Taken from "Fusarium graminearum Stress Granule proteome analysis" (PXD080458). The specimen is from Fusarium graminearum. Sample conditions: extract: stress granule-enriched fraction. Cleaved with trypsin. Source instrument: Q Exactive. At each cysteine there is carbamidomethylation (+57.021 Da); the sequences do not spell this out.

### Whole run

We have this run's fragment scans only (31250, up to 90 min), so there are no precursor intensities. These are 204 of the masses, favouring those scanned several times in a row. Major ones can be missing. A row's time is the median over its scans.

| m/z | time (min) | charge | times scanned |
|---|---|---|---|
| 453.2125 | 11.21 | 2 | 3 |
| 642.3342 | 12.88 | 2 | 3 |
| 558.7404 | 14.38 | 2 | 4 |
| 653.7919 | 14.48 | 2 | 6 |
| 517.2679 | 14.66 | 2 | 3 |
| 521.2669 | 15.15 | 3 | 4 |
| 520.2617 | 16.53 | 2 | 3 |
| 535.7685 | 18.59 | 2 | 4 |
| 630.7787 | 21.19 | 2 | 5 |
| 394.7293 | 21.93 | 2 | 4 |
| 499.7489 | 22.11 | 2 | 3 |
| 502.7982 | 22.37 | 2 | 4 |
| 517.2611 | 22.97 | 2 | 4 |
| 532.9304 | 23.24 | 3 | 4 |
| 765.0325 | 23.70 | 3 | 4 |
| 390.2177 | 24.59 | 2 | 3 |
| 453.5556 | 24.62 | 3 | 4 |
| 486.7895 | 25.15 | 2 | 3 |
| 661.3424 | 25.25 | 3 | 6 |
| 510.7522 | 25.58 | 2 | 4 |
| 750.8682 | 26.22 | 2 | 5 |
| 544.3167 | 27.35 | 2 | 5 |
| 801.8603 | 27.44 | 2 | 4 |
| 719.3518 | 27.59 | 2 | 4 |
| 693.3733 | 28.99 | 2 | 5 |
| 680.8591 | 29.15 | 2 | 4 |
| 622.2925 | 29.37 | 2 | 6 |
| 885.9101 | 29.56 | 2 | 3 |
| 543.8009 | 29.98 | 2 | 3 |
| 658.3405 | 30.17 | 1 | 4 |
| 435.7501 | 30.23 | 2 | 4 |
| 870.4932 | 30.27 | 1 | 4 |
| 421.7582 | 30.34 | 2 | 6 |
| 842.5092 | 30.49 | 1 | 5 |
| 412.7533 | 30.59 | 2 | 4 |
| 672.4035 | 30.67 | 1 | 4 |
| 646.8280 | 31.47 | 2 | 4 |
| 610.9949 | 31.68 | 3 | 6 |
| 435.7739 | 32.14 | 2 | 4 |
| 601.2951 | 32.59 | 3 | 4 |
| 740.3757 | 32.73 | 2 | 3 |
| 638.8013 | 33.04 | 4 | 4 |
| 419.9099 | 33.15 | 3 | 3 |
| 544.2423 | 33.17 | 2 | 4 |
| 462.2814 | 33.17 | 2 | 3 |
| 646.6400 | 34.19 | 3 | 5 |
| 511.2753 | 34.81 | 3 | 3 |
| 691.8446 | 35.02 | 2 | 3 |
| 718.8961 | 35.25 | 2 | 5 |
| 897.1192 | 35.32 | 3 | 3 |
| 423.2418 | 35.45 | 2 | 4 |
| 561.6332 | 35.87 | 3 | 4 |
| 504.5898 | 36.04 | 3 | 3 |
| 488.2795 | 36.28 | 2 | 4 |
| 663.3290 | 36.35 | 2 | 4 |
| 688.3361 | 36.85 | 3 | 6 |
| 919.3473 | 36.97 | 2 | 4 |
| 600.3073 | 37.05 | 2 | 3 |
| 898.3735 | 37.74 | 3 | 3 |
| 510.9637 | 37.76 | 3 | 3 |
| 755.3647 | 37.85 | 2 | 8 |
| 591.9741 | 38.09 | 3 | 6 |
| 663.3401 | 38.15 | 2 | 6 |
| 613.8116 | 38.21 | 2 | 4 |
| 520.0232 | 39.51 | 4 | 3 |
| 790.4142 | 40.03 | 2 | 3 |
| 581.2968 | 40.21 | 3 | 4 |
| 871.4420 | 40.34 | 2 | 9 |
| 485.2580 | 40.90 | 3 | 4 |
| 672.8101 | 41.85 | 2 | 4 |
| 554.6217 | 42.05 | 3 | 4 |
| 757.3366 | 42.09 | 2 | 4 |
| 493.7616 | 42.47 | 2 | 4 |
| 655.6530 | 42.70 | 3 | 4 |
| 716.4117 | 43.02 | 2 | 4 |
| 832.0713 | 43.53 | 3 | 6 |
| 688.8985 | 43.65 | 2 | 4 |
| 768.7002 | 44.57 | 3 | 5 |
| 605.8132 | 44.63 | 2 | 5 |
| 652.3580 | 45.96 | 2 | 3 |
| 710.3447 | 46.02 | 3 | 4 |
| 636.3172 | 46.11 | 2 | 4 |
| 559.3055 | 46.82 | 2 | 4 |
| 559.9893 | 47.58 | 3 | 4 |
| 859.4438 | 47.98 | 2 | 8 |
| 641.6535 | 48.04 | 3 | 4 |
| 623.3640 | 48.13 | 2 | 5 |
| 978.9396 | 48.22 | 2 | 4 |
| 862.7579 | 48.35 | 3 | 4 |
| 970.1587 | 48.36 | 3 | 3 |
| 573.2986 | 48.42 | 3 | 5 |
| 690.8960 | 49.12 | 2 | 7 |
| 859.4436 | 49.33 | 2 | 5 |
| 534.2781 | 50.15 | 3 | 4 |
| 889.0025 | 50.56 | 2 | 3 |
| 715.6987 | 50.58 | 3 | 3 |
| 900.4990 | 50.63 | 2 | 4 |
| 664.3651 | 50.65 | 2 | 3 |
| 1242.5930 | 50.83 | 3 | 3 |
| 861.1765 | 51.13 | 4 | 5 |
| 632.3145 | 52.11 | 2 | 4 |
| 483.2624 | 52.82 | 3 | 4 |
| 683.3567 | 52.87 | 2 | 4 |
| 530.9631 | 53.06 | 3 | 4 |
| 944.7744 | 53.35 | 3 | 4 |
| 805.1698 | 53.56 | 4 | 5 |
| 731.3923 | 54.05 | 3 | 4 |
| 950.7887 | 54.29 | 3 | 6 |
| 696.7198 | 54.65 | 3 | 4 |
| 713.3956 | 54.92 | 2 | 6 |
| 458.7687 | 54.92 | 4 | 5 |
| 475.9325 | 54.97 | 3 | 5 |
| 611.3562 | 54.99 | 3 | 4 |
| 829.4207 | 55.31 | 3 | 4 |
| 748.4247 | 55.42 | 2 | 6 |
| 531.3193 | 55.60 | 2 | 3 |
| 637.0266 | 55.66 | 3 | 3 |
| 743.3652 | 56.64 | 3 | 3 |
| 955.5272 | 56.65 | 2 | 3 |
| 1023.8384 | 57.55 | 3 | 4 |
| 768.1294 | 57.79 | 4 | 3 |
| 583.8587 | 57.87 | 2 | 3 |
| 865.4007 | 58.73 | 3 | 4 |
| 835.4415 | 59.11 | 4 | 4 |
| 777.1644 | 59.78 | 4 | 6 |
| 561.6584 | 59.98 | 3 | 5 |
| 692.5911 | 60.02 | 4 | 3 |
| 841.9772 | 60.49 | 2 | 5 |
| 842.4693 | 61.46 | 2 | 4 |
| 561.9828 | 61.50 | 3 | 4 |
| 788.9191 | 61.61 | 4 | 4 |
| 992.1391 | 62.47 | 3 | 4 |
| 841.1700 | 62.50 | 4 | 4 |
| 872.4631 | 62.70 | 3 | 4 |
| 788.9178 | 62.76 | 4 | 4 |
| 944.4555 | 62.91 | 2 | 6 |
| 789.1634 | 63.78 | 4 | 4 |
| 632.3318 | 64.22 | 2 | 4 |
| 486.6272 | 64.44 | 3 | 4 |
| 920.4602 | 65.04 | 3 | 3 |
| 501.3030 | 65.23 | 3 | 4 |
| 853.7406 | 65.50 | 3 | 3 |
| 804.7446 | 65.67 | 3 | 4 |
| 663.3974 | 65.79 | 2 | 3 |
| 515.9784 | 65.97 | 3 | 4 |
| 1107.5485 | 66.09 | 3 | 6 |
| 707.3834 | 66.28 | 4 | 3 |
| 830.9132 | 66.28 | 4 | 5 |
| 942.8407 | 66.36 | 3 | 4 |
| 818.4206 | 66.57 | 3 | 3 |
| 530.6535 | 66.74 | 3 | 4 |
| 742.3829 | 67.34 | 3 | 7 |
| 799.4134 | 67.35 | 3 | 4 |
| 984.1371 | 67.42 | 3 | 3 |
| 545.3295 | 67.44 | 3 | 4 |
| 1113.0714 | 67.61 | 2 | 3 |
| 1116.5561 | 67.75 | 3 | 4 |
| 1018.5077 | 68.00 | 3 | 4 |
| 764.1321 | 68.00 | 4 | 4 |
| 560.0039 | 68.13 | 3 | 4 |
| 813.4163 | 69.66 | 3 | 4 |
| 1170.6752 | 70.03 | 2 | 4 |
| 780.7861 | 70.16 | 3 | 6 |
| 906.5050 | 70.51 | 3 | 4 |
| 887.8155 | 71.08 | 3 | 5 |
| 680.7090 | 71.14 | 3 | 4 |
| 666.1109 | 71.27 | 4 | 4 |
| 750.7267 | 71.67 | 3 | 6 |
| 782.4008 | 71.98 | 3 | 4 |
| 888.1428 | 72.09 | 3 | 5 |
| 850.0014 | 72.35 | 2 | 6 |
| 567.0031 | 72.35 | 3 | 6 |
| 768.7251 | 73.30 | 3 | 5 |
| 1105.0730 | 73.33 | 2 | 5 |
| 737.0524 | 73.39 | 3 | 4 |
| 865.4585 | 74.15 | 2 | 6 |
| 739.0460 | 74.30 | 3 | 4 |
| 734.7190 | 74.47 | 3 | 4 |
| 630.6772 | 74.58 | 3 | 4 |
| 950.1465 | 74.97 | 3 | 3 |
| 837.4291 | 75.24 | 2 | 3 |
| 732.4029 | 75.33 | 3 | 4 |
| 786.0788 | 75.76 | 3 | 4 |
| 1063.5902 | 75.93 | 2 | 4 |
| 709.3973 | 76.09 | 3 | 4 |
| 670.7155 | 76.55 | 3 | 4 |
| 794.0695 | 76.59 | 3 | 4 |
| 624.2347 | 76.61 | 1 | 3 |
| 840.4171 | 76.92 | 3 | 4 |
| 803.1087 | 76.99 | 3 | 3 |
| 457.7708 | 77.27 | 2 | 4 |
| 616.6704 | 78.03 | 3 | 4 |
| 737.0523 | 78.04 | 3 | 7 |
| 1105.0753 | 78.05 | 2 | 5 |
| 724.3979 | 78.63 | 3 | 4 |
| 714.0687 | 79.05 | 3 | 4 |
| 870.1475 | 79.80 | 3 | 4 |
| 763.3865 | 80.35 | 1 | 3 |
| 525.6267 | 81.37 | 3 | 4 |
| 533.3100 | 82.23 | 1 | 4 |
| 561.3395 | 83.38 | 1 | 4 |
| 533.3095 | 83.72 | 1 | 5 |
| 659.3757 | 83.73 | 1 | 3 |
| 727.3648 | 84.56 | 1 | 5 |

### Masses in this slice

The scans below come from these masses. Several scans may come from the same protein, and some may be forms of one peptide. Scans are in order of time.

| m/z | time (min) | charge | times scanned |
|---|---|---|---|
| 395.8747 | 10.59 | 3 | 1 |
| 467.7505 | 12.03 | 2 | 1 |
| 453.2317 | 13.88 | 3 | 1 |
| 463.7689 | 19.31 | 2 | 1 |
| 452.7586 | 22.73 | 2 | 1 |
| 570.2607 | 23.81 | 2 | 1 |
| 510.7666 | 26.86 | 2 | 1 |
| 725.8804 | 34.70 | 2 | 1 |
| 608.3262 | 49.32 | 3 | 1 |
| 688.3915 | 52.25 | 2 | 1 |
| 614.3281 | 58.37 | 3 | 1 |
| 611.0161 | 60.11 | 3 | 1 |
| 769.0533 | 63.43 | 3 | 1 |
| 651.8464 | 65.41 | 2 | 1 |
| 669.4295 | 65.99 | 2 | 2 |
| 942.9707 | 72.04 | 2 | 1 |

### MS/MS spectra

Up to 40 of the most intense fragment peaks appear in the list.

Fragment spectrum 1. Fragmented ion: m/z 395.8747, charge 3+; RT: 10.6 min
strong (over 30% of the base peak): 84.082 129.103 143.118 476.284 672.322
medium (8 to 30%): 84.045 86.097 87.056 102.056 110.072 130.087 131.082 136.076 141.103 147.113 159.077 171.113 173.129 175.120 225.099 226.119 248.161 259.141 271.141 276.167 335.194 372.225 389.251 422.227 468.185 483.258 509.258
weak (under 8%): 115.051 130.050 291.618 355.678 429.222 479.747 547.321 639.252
First choice: GGVGAMGKAFYK
P(correct): 50%
Fragment ions:
m/z 84.082: imm. K-NH3
m/z 87.056: a2
m/z 115.051: b2
m/z 129.103: y1-H2O
m/z 130.087: y1-NH3
m/z 136.076: imm. Y
m/z 147.113: y1
m/z 271.141: b4

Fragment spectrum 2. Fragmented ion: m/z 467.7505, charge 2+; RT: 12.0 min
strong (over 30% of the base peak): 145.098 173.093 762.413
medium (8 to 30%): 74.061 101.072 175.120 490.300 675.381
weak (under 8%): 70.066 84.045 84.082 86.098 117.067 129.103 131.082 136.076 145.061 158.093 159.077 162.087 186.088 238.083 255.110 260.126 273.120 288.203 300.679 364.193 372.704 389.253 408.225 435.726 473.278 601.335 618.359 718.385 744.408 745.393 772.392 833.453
First choice: TASGQTTIR
P(correct): 99%
Fragment ions:
m/z 74.061: a1
m/z 84.045: imm. Q-NH3
m/z 86.098: imm. L/I
m/z 101.072: imm. Q
m/z 117.067: int. SG-CO
m/z 131.082: int. AS-CO
m/z 145.061: int. SG
m/z 145.098: a2
m/z 158.093: y1-NH3
m/z 159.077: int. AS
m/z 173.093: b2
m/z 175.120: y1
m/z 186.088: int. GQ
m/z 255.110: int. SGQ-H2O
m/z 260.126: b3
m/z 273.120: int. SGQ
m/z 288.203: y2
m/z 300.679: y5-H2O^2
m/z 372.704: y7-H2O^2
m/z 389.253: y3
m/z 408.225: y8-H2O^2
m/z 473.278: y4-NH3
m/z 490.300: y4
m/z 601.335: y5-NH3
m/z 618.359: y5
m/z 675.381: y6
m/z 744.408: y7-H2O
m/z 745.393: y7-NH3
m/z 762.413: y7
m/z 833.453: y8

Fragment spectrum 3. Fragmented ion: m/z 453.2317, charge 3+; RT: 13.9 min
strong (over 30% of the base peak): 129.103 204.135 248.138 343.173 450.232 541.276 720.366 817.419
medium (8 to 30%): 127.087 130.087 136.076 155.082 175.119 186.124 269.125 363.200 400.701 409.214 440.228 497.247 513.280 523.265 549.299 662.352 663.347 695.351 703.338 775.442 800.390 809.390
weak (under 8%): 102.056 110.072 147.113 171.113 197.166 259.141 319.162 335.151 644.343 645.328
First choice: RADPTPGNVSSTR
P(correct): 99%
Fragment ions:
m/z 127.087: int. PG-CO
m/z 155.082: int. PG
m/z 175.119: y1
m/z 259.141: y2-NH3
m/z 269.125: int. PGN
m/z 343.173: b3
m/z 363.200: y3
m/z 400.701: y8-NH3^2
m/z 409.214: y8^2
m/z 440.228: b4
m/z 450.232: y4
m/z 513.280: a5
m/z 523.265: b5-H2O
m/z 541.276: b5
m/z 549.299: y5
m/z 645.328: y6-H2O
m/z 663.347: y6
m/z 695.351: b7
m/z 703.338: y7-NH3
m/z 720.366: y7
m/z 800.390: y8-NH3
m/z 809.390: b8
m/z 817.419: y8

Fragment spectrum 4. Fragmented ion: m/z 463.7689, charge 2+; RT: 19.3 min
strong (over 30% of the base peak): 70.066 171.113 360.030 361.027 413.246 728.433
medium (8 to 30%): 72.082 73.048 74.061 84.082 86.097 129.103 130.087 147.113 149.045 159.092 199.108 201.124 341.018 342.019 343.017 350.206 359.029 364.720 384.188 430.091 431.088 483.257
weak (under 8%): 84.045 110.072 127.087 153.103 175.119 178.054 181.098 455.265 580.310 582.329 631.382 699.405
First choice: TPPTANVVK
P(correct): 99%
Fragment ions:
m/z 70.066: imm. P
m/z 72.082: imm. V
m/z 74.061: a1
m/z 84.082: imm. K-NH3
m/z 129.103: y1-H2O
m/z 130.087: y1-NH3
m/z 147.113: y1
m/z 171.113: a2
m/z 181.098: b2-H2O
m/z 199.108: b2
m/z 364.720: y7^2
m/z 384.188: int. PTAN
m/z 413.246: y8^2
m/z 483.257: int. PTANV
m/z 580.310: int. PPTANV
m/z 582.329: int. PTANVV
m/z 631.382: y6
m/z 728.433: y7

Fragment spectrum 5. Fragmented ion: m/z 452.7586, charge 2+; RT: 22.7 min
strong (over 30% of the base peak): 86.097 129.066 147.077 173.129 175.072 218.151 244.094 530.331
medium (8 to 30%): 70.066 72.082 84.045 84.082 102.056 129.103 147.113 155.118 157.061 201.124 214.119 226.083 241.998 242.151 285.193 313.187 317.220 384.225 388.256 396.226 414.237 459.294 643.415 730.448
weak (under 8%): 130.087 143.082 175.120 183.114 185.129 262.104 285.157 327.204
First choice: VAAASTSVAK
P(correct): 80%
Fragment ions:
m/z 72.082: imm. V
m/z 84.082: imm. K-NH3
m/z 129.103: y1-H2O
m/z 130.087: y1-NH3
m/z 147.113: y1
m/z 201.124: y2-NH3
m/z 218.151: y2
m/z 242.151: b3
m/z 285.193: a4
m/z 313.187: b4
m/z 317.220: y3

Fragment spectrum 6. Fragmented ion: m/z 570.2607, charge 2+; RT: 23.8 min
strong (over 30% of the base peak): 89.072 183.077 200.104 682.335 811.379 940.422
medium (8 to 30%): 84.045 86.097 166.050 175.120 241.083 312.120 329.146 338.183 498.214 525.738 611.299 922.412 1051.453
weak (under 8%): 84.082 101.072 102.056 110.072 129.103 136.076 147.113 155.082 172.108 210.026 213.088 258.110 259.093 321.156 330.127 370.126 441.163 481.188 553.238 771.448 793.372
First choice: AQEEALCYR
P(correct): 99%
Fragment ions:
m/z 84.045: imm. E-H2O
m/z 86.097: imm. L/I
m/z 101.072: imm. Q
m/z 102.056: imm. E
m/z 136.076: imm. Y
m/z 172.108: a2
m/z 175.120: y1
m/z 183.077: b2-NH3
m/z 200.104: b2
m/z 241.083: int. EE-H2O
m/z 258.110: int. QE
m/z 259.093: int. EE
m/z 312.120: b3-NH3
m/z 321.156: y2-NH3
m/z 329.146: b3
m/z 338.183: y2
m/z 441.163: b4-NH3
m/z 481.188: y3-NH3
m/z 498.214: y3
m/z 525.738: y8-H2O^2
m/z 611.299: y4
m/z 682.335: y5
m/z 793.372: y6-H2O
m/z 811.379: y6
m/z 922.412: y7-H2O
m/z 940.422: y7
m/z 1051.453: y8-NH3

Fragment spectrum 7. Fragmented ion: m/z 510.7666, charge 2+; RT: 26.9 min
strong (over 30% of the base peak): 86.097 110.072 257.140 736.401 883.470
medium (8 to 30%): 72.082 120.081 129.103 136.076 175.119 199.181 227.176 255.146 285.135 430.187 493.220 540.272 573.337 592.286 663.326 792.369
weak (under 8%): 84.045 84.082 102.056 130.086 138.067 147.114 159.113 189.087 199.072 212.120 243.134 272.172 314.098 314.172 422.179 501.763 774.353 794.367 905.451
First choice: HFYSTLPR
P(correct): 99%
Fragment ions:
m/z 86.097: imm. L/I
m/z 110.072: imm. H
m/z 120.081: imm. F
m/z 136.076: imm. Y
m/z 175.119: y1
m/z 189.087: int. ST
m/z 255.146: y2-NH3
m/z 257.140: a2
m/z 272.172: y2
m/z 285.135: b2
m/z 430.187: b3-H2O
m/z 501.763: precursor-H2O^2
m/z 573.337: y5
m/z 736.401: y6
m/z 883.470: y7

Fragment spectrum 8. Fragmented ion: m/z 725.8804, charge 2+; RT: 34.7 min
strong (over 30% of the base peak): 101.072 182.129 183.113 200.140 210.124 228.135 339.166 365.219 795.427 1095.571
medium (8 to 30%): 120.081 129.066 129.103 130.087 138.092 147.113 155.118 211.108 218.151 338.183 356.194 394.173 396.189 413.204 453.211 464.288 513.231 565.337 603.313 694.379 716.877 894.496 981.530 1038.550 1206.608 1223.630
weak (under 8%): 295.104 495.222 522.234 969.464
First choice: QVQGGSVTETVFAK
P(correct): 99%
Fragment ions:
m/z 101.072: a1
m/z 120.081: imm. F
m/z 129.103: y1-H2O
m/z 130.087: y1-NH3
m/z 147.113: y1
m/z 200.140: a2
m/z 210.124: b2-H2O
m/z 211.108: b2-NH3
m/z 218.151: y2
m/z 228.135: b2
m/z 338.183: b3-H2O
m/z 339.166: b3-NH3
m/z 356.194: b3
m/z 365.219: y3
m/z 396.189: b4-NH3
m/z 453.211: b5-NH3
m/z 464.288: y4
m/z 565.337: y5
m/z 603.313: y12-H2O^2
m/z 694.379: y6
m/z 716.877: precursor-H2O^2
m/z 795.427: y7
m/z 894.496: y8
m/z 969.464: b10-H2O
m/z 981.530: y9
m/z 1038.550: y10
m/z 1095.571: y11
m/z 1206.608: y12-NH3
m/z 1223.630: y12

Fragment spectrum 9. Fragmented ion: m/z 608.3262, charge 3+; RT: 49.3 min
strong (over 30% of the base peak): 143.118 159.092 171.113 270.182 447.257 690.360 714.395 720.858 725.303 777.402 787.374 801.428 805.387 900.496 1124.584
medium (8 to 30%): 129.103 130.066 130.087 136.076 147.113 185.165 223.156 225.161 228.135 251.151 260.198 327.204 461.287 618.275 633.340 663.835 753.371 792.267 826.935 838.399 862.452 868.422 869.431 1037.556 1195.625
First choice: VAVLNMASHVSPGGGWLK
P(correct): 99%
Fragment ions:
m/z 129.103: y1-H2O
m/z 130.087: y1-NH3
m/z 143.118: a2
m/z 147.113: y1
m/z 159.092: imm. W
m/z 171.113: b2
m/z 228.135: int. LN
m/z 260.198: y2
m/z 270.182: b3
m/z 327.204: int. VLN
m/z 663.835: y13^2
m/z 714.395: y7
m/z 720.858: y14^2
m/z 777.402: y15^2
m/z 801.428: y8
m/z 826.935: y16^2
m/z 862.452: y17^2
m/z 900.496: y9
m/z 1037.556: y10
m/z 1124.584: y11
m/z 1195.625: y12

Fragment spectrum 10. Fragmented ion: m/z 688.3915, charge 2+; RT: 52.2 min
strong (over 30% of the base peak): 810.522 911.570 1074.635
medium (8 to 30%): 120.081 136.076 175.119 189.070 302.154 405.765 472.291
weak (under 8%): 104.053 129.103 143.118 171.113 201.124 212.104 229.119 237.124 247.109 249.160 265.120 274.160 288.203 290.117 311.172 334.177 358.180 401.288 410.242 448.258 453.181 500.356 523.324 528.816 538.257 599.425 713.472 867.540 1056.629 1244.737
First choice: MGIYTPNVVIIR
P(correct): 99%
Fragment ions:
m/z 104.053: imm. M
m/z 136.076: imm. Y
m/z 143.118: int. GI-CO
m/z 171.113: int. GI
m/z 175.119: y1
m/z 189.070: b2
m/z 212.104: int. PN
m/z 237.124: int. YT-CO
m/z 247.109: int. YT-H2O
m/z 265.120: int. YT
m/z 274.160: a3
m/z 288.203: y2
m/z 302.154: b3
m/z 311.172: int. PNV
m/z 334.177: int. GIY
m/z 401.288: y3
m/z 405.765: y7^2
m/z 410.242: int. PNVV
m/z 500.356: y4
m/z 523.324: int. PNVVI
m/z 528.816: y9-H2O^2
m/z 599.425: y5
m/z 713.472: y6
m/z 810.522: y7
m/z 911.570: y8
m/z 1056.629: y9-H2O
m/z 1074.635: y9
m/z 1244.737: y11

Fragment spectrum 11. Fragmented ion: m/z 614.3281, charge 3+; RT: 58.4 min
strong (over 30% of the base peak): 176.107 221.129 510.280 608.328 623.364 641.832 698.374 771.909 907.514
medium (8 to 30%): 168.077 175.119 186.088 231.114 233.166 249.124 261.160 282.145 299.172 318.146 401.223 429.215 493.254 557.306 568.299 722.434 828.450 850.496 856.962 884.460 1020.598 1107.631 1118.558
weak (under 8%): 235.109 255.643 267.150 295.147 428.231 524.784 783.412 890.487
First choice: QGLFLFSFTSRPSPTR
P(correct): 99%
Fragment ions:
m/z 168.077: b2-H2O
m/z 175.119: y1
m/z 186.088: b2
m/z 221.129: int. FT-CO
m/z 231.114: int. FT-H2O
m/z 233.166: int. LF-CO
m/z 235.109: int. FS
m/z 249.124: int. FT
m/z 261.160: int. LF
m/z 282.145: b3-NH3
m/z 299.172: b3
m/z 428.231: b4-H2O
m/z 429.215: b4-NH3
m/z 524.784: y9^2
m/z 557.306: y5
m/z 568.299: y10^2
m/z 608.328: precursor-H2O^3
m/z 641.832: y11^2
m/z 698.374: y12^2
m/z 771.909: y13^2
m/z 783.412: b14^2
m/z 828.450: y14^2
m/z 856.962: y15^2
m/z 884.460: y8-NH3
m/z 1118.558: y10-NH3

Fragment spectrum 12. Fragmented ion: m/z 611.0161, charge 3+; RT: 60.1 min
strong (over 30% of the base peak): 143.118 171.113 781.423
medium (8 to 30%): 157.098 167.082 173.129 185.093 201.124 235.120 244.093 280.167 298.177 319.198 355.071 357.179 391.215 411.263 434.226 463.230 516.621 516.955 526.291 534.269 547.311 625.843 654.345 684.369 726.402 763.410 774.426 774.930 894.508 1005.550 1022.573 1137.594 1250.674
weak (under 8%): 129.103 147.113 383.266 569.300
First choice: AVLPSILDQLPHIDATK
P(correct): 99%
Fragment ions:
m/z 129.103: y1-H2O
m/z 143.118: a2
m/z 147.113: y1
m/z 157.098: int. PS-CO
m/z 167.082: int. PS-H2O
m/z 171.113: b2
m/z 173.129: int. SI-CO
m/z 185.093: int. PS
m/z 201.124: int. SI
m/z 235.120: int. PH
m/z 244.093: int. DQ
m/z 280.167: int. LPS-H2O
m/z 298.177: int. LPS
m/z 319.198: y3
m/z 357.179: int. LDQ
m/z 391.215: y7^2
m/z 411.263: int. LPSI
m/z 434.226: y4
m/z 463.230: int. PHID
m/z 516.621: y14^3
m/z 516.955: y14^3+i
m/z 526.291: int. PSILD
m/z 534.269: int. PHIDA
m/z 547.311: y5
m/z 569.300: y10^2
m/z 625.843: y11^2
m/z 654.345: int. PSILDQ
m/z 684.369: y6
m/z 763.410: y7-H2O
m/z 774.426: y14^2
m/z 774.930: y14^2+i
m/z 781.423: y7
m/z 894.508: y8
m/z 1022.573: y9
m/z 1137.594: y10
m/z 1250.674: y11

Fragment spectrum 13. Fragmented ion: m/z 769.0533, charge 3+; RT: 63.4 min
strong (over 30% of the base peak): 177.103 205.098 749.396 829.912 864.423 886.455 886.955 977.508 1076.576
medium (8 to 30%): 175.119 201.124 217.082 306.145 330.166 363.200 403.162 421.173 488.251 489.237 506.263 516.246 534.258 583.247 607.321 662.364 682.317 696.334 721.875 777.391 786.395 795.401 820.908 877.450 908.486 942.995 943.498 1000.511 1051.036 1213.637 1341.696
First choice: GM[Oxidation]TEVDLTTGSM[Oxidation]VKLSTSFLR
P(correct): 70%
Fragment ions:
m/z 175.119: y1
m/z 662.364: y12-H2O^2
m/z 721.875: y13^2
m/z 877.450: y16-H2O^2
m/z 886.455: y16^2
m/z 886.955: y16^2+i
m/z 1000.511: y18^2
m/z 1051.036: y19^2
m/z 1341.696: y12

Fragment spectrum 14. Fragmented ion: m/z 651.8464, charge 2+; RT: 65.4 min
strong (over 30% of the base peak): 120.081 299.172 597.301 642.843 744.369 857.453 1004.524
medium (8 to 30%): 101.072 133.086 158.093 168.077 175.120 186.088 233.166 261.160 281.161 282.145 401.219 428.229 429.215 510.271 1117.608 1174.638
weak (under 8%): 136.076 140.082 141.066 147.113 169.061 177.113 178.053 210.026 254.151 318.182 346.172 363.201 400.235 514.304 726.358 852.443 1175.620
Relative to scan 11, the neutral mass is about 538.28 Da lighter. Shared peaks include scan 11's b2, b3 and y1.
First choice: QGLFLFSFTSR
P(correct): 99%
Fragment ions:
m/z 101.072: a1
m/z 120.081: imm. F
m/z 158.093: a2
m/z 168.077: b2-H2O
m/z 169.061: b2-NH3
m/z 175.120: y1
m/z 186.088: b2
m/z 233.166: int. LF-CO
m/z 261.160: int. LF
m/z 281.161: b3-H2O
m/z 282.145: b3-NH3
m/z 299.172: b3
m/z 318.182: int. GLF
m/z 346.172: y3-NH3
m/z 363.201: y3
m/z 428.229: b4-H2O
m/z 429.215: b4-NH3
m/z 510.271: y4
m/z 597.301: y5
m/z 642.843: precursor-H2O^2
m/z 726.358: y6-H2O
m/z 744.369: y6
m/z 857.453: y7
m/z 1004.524: y8
m/z 1117.608: y9
m/z 1174.638: y10

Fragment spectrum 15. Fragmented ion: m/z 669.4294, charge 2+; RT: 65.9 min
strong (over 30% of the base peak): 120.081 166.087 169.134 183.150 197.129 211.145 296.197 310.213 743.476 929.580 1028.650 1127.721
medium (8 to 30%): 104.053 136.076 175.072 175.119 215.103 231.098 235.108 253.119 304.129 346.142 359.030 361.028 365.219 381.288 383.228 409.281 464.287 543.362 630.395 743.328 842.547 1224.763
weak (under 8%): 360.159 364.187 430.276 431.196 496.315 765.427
First choice: LPVVSVLSIAALR
P(correct): 99%
Fragment ions:
m/z 169.134: int. PV-CO
m/z 175.119: y1
m/z 183.150: a2
m/z 197.129: int. PV
m/z 211.145: b2
m/z 296.197: int. PVV
m/z 310.213: b3
m/z 381.288: a4
m/z 383.228: int. PVVS
m/z 409.281: b4
m/z 430.276: y4
m/z 496.315: b5
m/z 543.362: y5
m/z 630.395: y6
m/z 743.476: y7
m/z 842.547: y8
m/z 929.580: y9
m/z 1028.650: y10
m/z 1127.721: y11
m/z 1224.763: y12

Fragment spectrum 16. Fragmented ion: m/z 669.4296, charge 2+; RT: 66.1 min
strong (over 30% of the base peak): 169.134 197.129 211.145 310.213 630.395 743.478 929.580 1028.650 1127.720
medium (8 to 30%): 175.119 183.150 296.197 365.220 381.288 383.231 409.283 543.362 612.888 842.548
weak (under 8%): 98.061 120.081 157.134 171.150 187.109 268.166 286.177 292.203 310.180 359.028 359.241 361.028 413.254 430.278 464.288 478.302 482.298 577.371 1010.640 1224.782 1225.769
Same precursor as scan 15 and at about the same time. Recurring here: scan 15's y4, y5, y6, y7, y8, y9, y10 and y11.
First choice: LPVVSVLSIAALR
P(correct): 99%
Fragment ions:
m/z 169.134: int. PV-CO
m/z 175.119: y1
m/z 183.150: a2
m/z 187.109: int. VS
m/z 197.129: int. PV
m/z 211.145: b2
m/z 268.166: int. VVS-H2O
m/z 286.177: int. VVS
m/z 292.203: b3-H2O
m/z 296.197: int. PVV
m/z 310.213: b3
m/z 359.241: y3
m/z 381.288: a4
m/z 383.231: int. PVVS
m/z 409.283: b4
m/z 413.254: y4-NH3
m/z 430.278: y4
m/z 478.302: b5-H2O
m/z 482.298: int. PVVSV
m/z 543.362: y5
m/z 577.371: b6-H2O
m/z 612.888: y12^2
m/z 630.395: y6
m/z 743.478: y7
m/z 842.548: y8
m/z 929.580: y9
m/z 1010.640: y10-H2O
m/z 1028.650: y10
m/z 1127.720: y11

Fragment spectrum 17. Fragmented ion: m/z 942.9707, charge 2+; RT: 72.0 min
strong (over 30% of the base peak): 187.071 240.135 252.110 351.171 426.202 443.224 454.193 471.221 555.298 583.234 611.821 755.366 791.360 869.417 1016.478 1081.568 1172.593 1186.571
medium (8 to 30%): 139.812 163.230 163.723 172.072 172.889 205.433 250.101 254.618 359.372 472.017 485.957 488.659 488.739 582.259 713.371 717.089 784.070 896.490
First choice: GEGNLEIFEEVLHNVSV
P(correct): 90%
Fragment ions:
m/z 187.071: b2
m/z 443.224: a5
m/z 454.193: b5-NH3
m/z 471.221: b5
m/z 555.298: y5
m/z 582.259: b6-H2O
m/z 583.234: b6-NH3
m/z 896.490: y8
m/z 1172.593: y10

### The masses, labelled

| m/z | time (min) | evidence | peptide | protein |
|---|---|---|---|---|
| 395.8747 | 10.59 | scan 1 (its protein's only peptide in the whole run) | GGVGAMGKAFYK (only a guess) | PAM18, if the peptide is right (rests on one peptide) |
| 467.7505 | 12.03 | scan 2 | TASGQTTIR | Microbial-type PARG catalytic domain-containing protein (A0A2H3H0W6) |
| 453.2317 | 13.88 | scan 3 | RADPTPGNVSSTR | Microbial-type PARG catalytic domain-containing protein (A0A2H3H0W6) |
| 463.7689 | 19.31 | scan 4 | TPPTANVVK | Microbial-type PARG catalytic domain-containing protein (A0A2H3H0W6) |
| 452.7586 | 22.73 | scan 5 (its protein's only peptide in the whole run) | VAAASTSVAK (uncertain) | Uncharacterized protein (A0A679NFV4), if the peptide is right (rests on one peptide) |
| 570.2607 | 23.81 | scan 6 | AQEEALCYR | Microbial-type PARG catalytic domain-containing protein (A0A2H3H0W6) |
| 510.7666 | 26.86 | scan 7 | HFYSTLPR | Microbial-type PARG catalytic domain-containing protein (A0A2H3H0W6) |
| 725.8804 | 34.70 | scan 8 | QVQGGSVTETVFAK | Microbial-type PARG catalytic domain-containing protein (A0A2H3H0W6) |
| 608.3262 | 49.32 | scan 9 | VAVLNMASHVSPGGGWLK | Microbial-type PARG catalytic domain-containing protein (A0A2H3H0W6) |
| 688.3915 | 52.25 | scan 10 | MGIYTPNVVIIR | Microbial-type PARG catalytic domain-containing protein (A0A2H3H0W6) |
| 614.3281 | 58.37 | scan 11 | QGLFLFSFTSRPSPTR | EFM6 |
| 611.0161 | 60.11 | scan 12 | AVLPSILDQLPHIDATK | Microbial-type PARG catalytic domain-containing protein (A0A2H3H0W6) |
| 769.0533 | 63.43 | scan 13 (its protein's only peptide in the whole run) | GM[Oxidation]TEVDLTTGSM[Oxidation]VKLSTSFLR (uncertain) | Uncharacterized protein (A0A9N8WX65), if the peptide is right (rests on one peptide) |
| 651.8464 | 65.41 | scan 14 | QGLFLFSFTSR | EFM6 |
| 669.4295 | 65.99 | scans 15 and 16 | LPVVSVLSIAALR | Microbial-type PARG catalytic domain-containing protein (A0A2H3H0W6) |
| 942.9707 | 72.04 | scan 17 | GEGNLEIFEEVLHNVSV | Microbial-type PARG catalytic domain-containing protein (A0A2H3H0W6) |

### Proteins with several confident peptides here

- Scans 2, 3, 4, 6, 7, 8, 9, 10, 12, 15, 16 and 17: 11 peptides of Microbial-type PARG catalytic domain-containing protein (FUG_LOCUS477353, A0A2H3H0W6, Gibberella zeae). These scans cover residues 26-38, 69-85, 89-96, 106-114, 138-155, 159-167, 185-196, 215-250 and 323-339 of its 339 residues.
- Scans 11 and 14: 2 peptides of Protein-lysine N-methyltransferase EFM6 (EFM6, A0A2H3FK98, Gibberella zeae). These scans cover residues 222-237 of its 249 residues.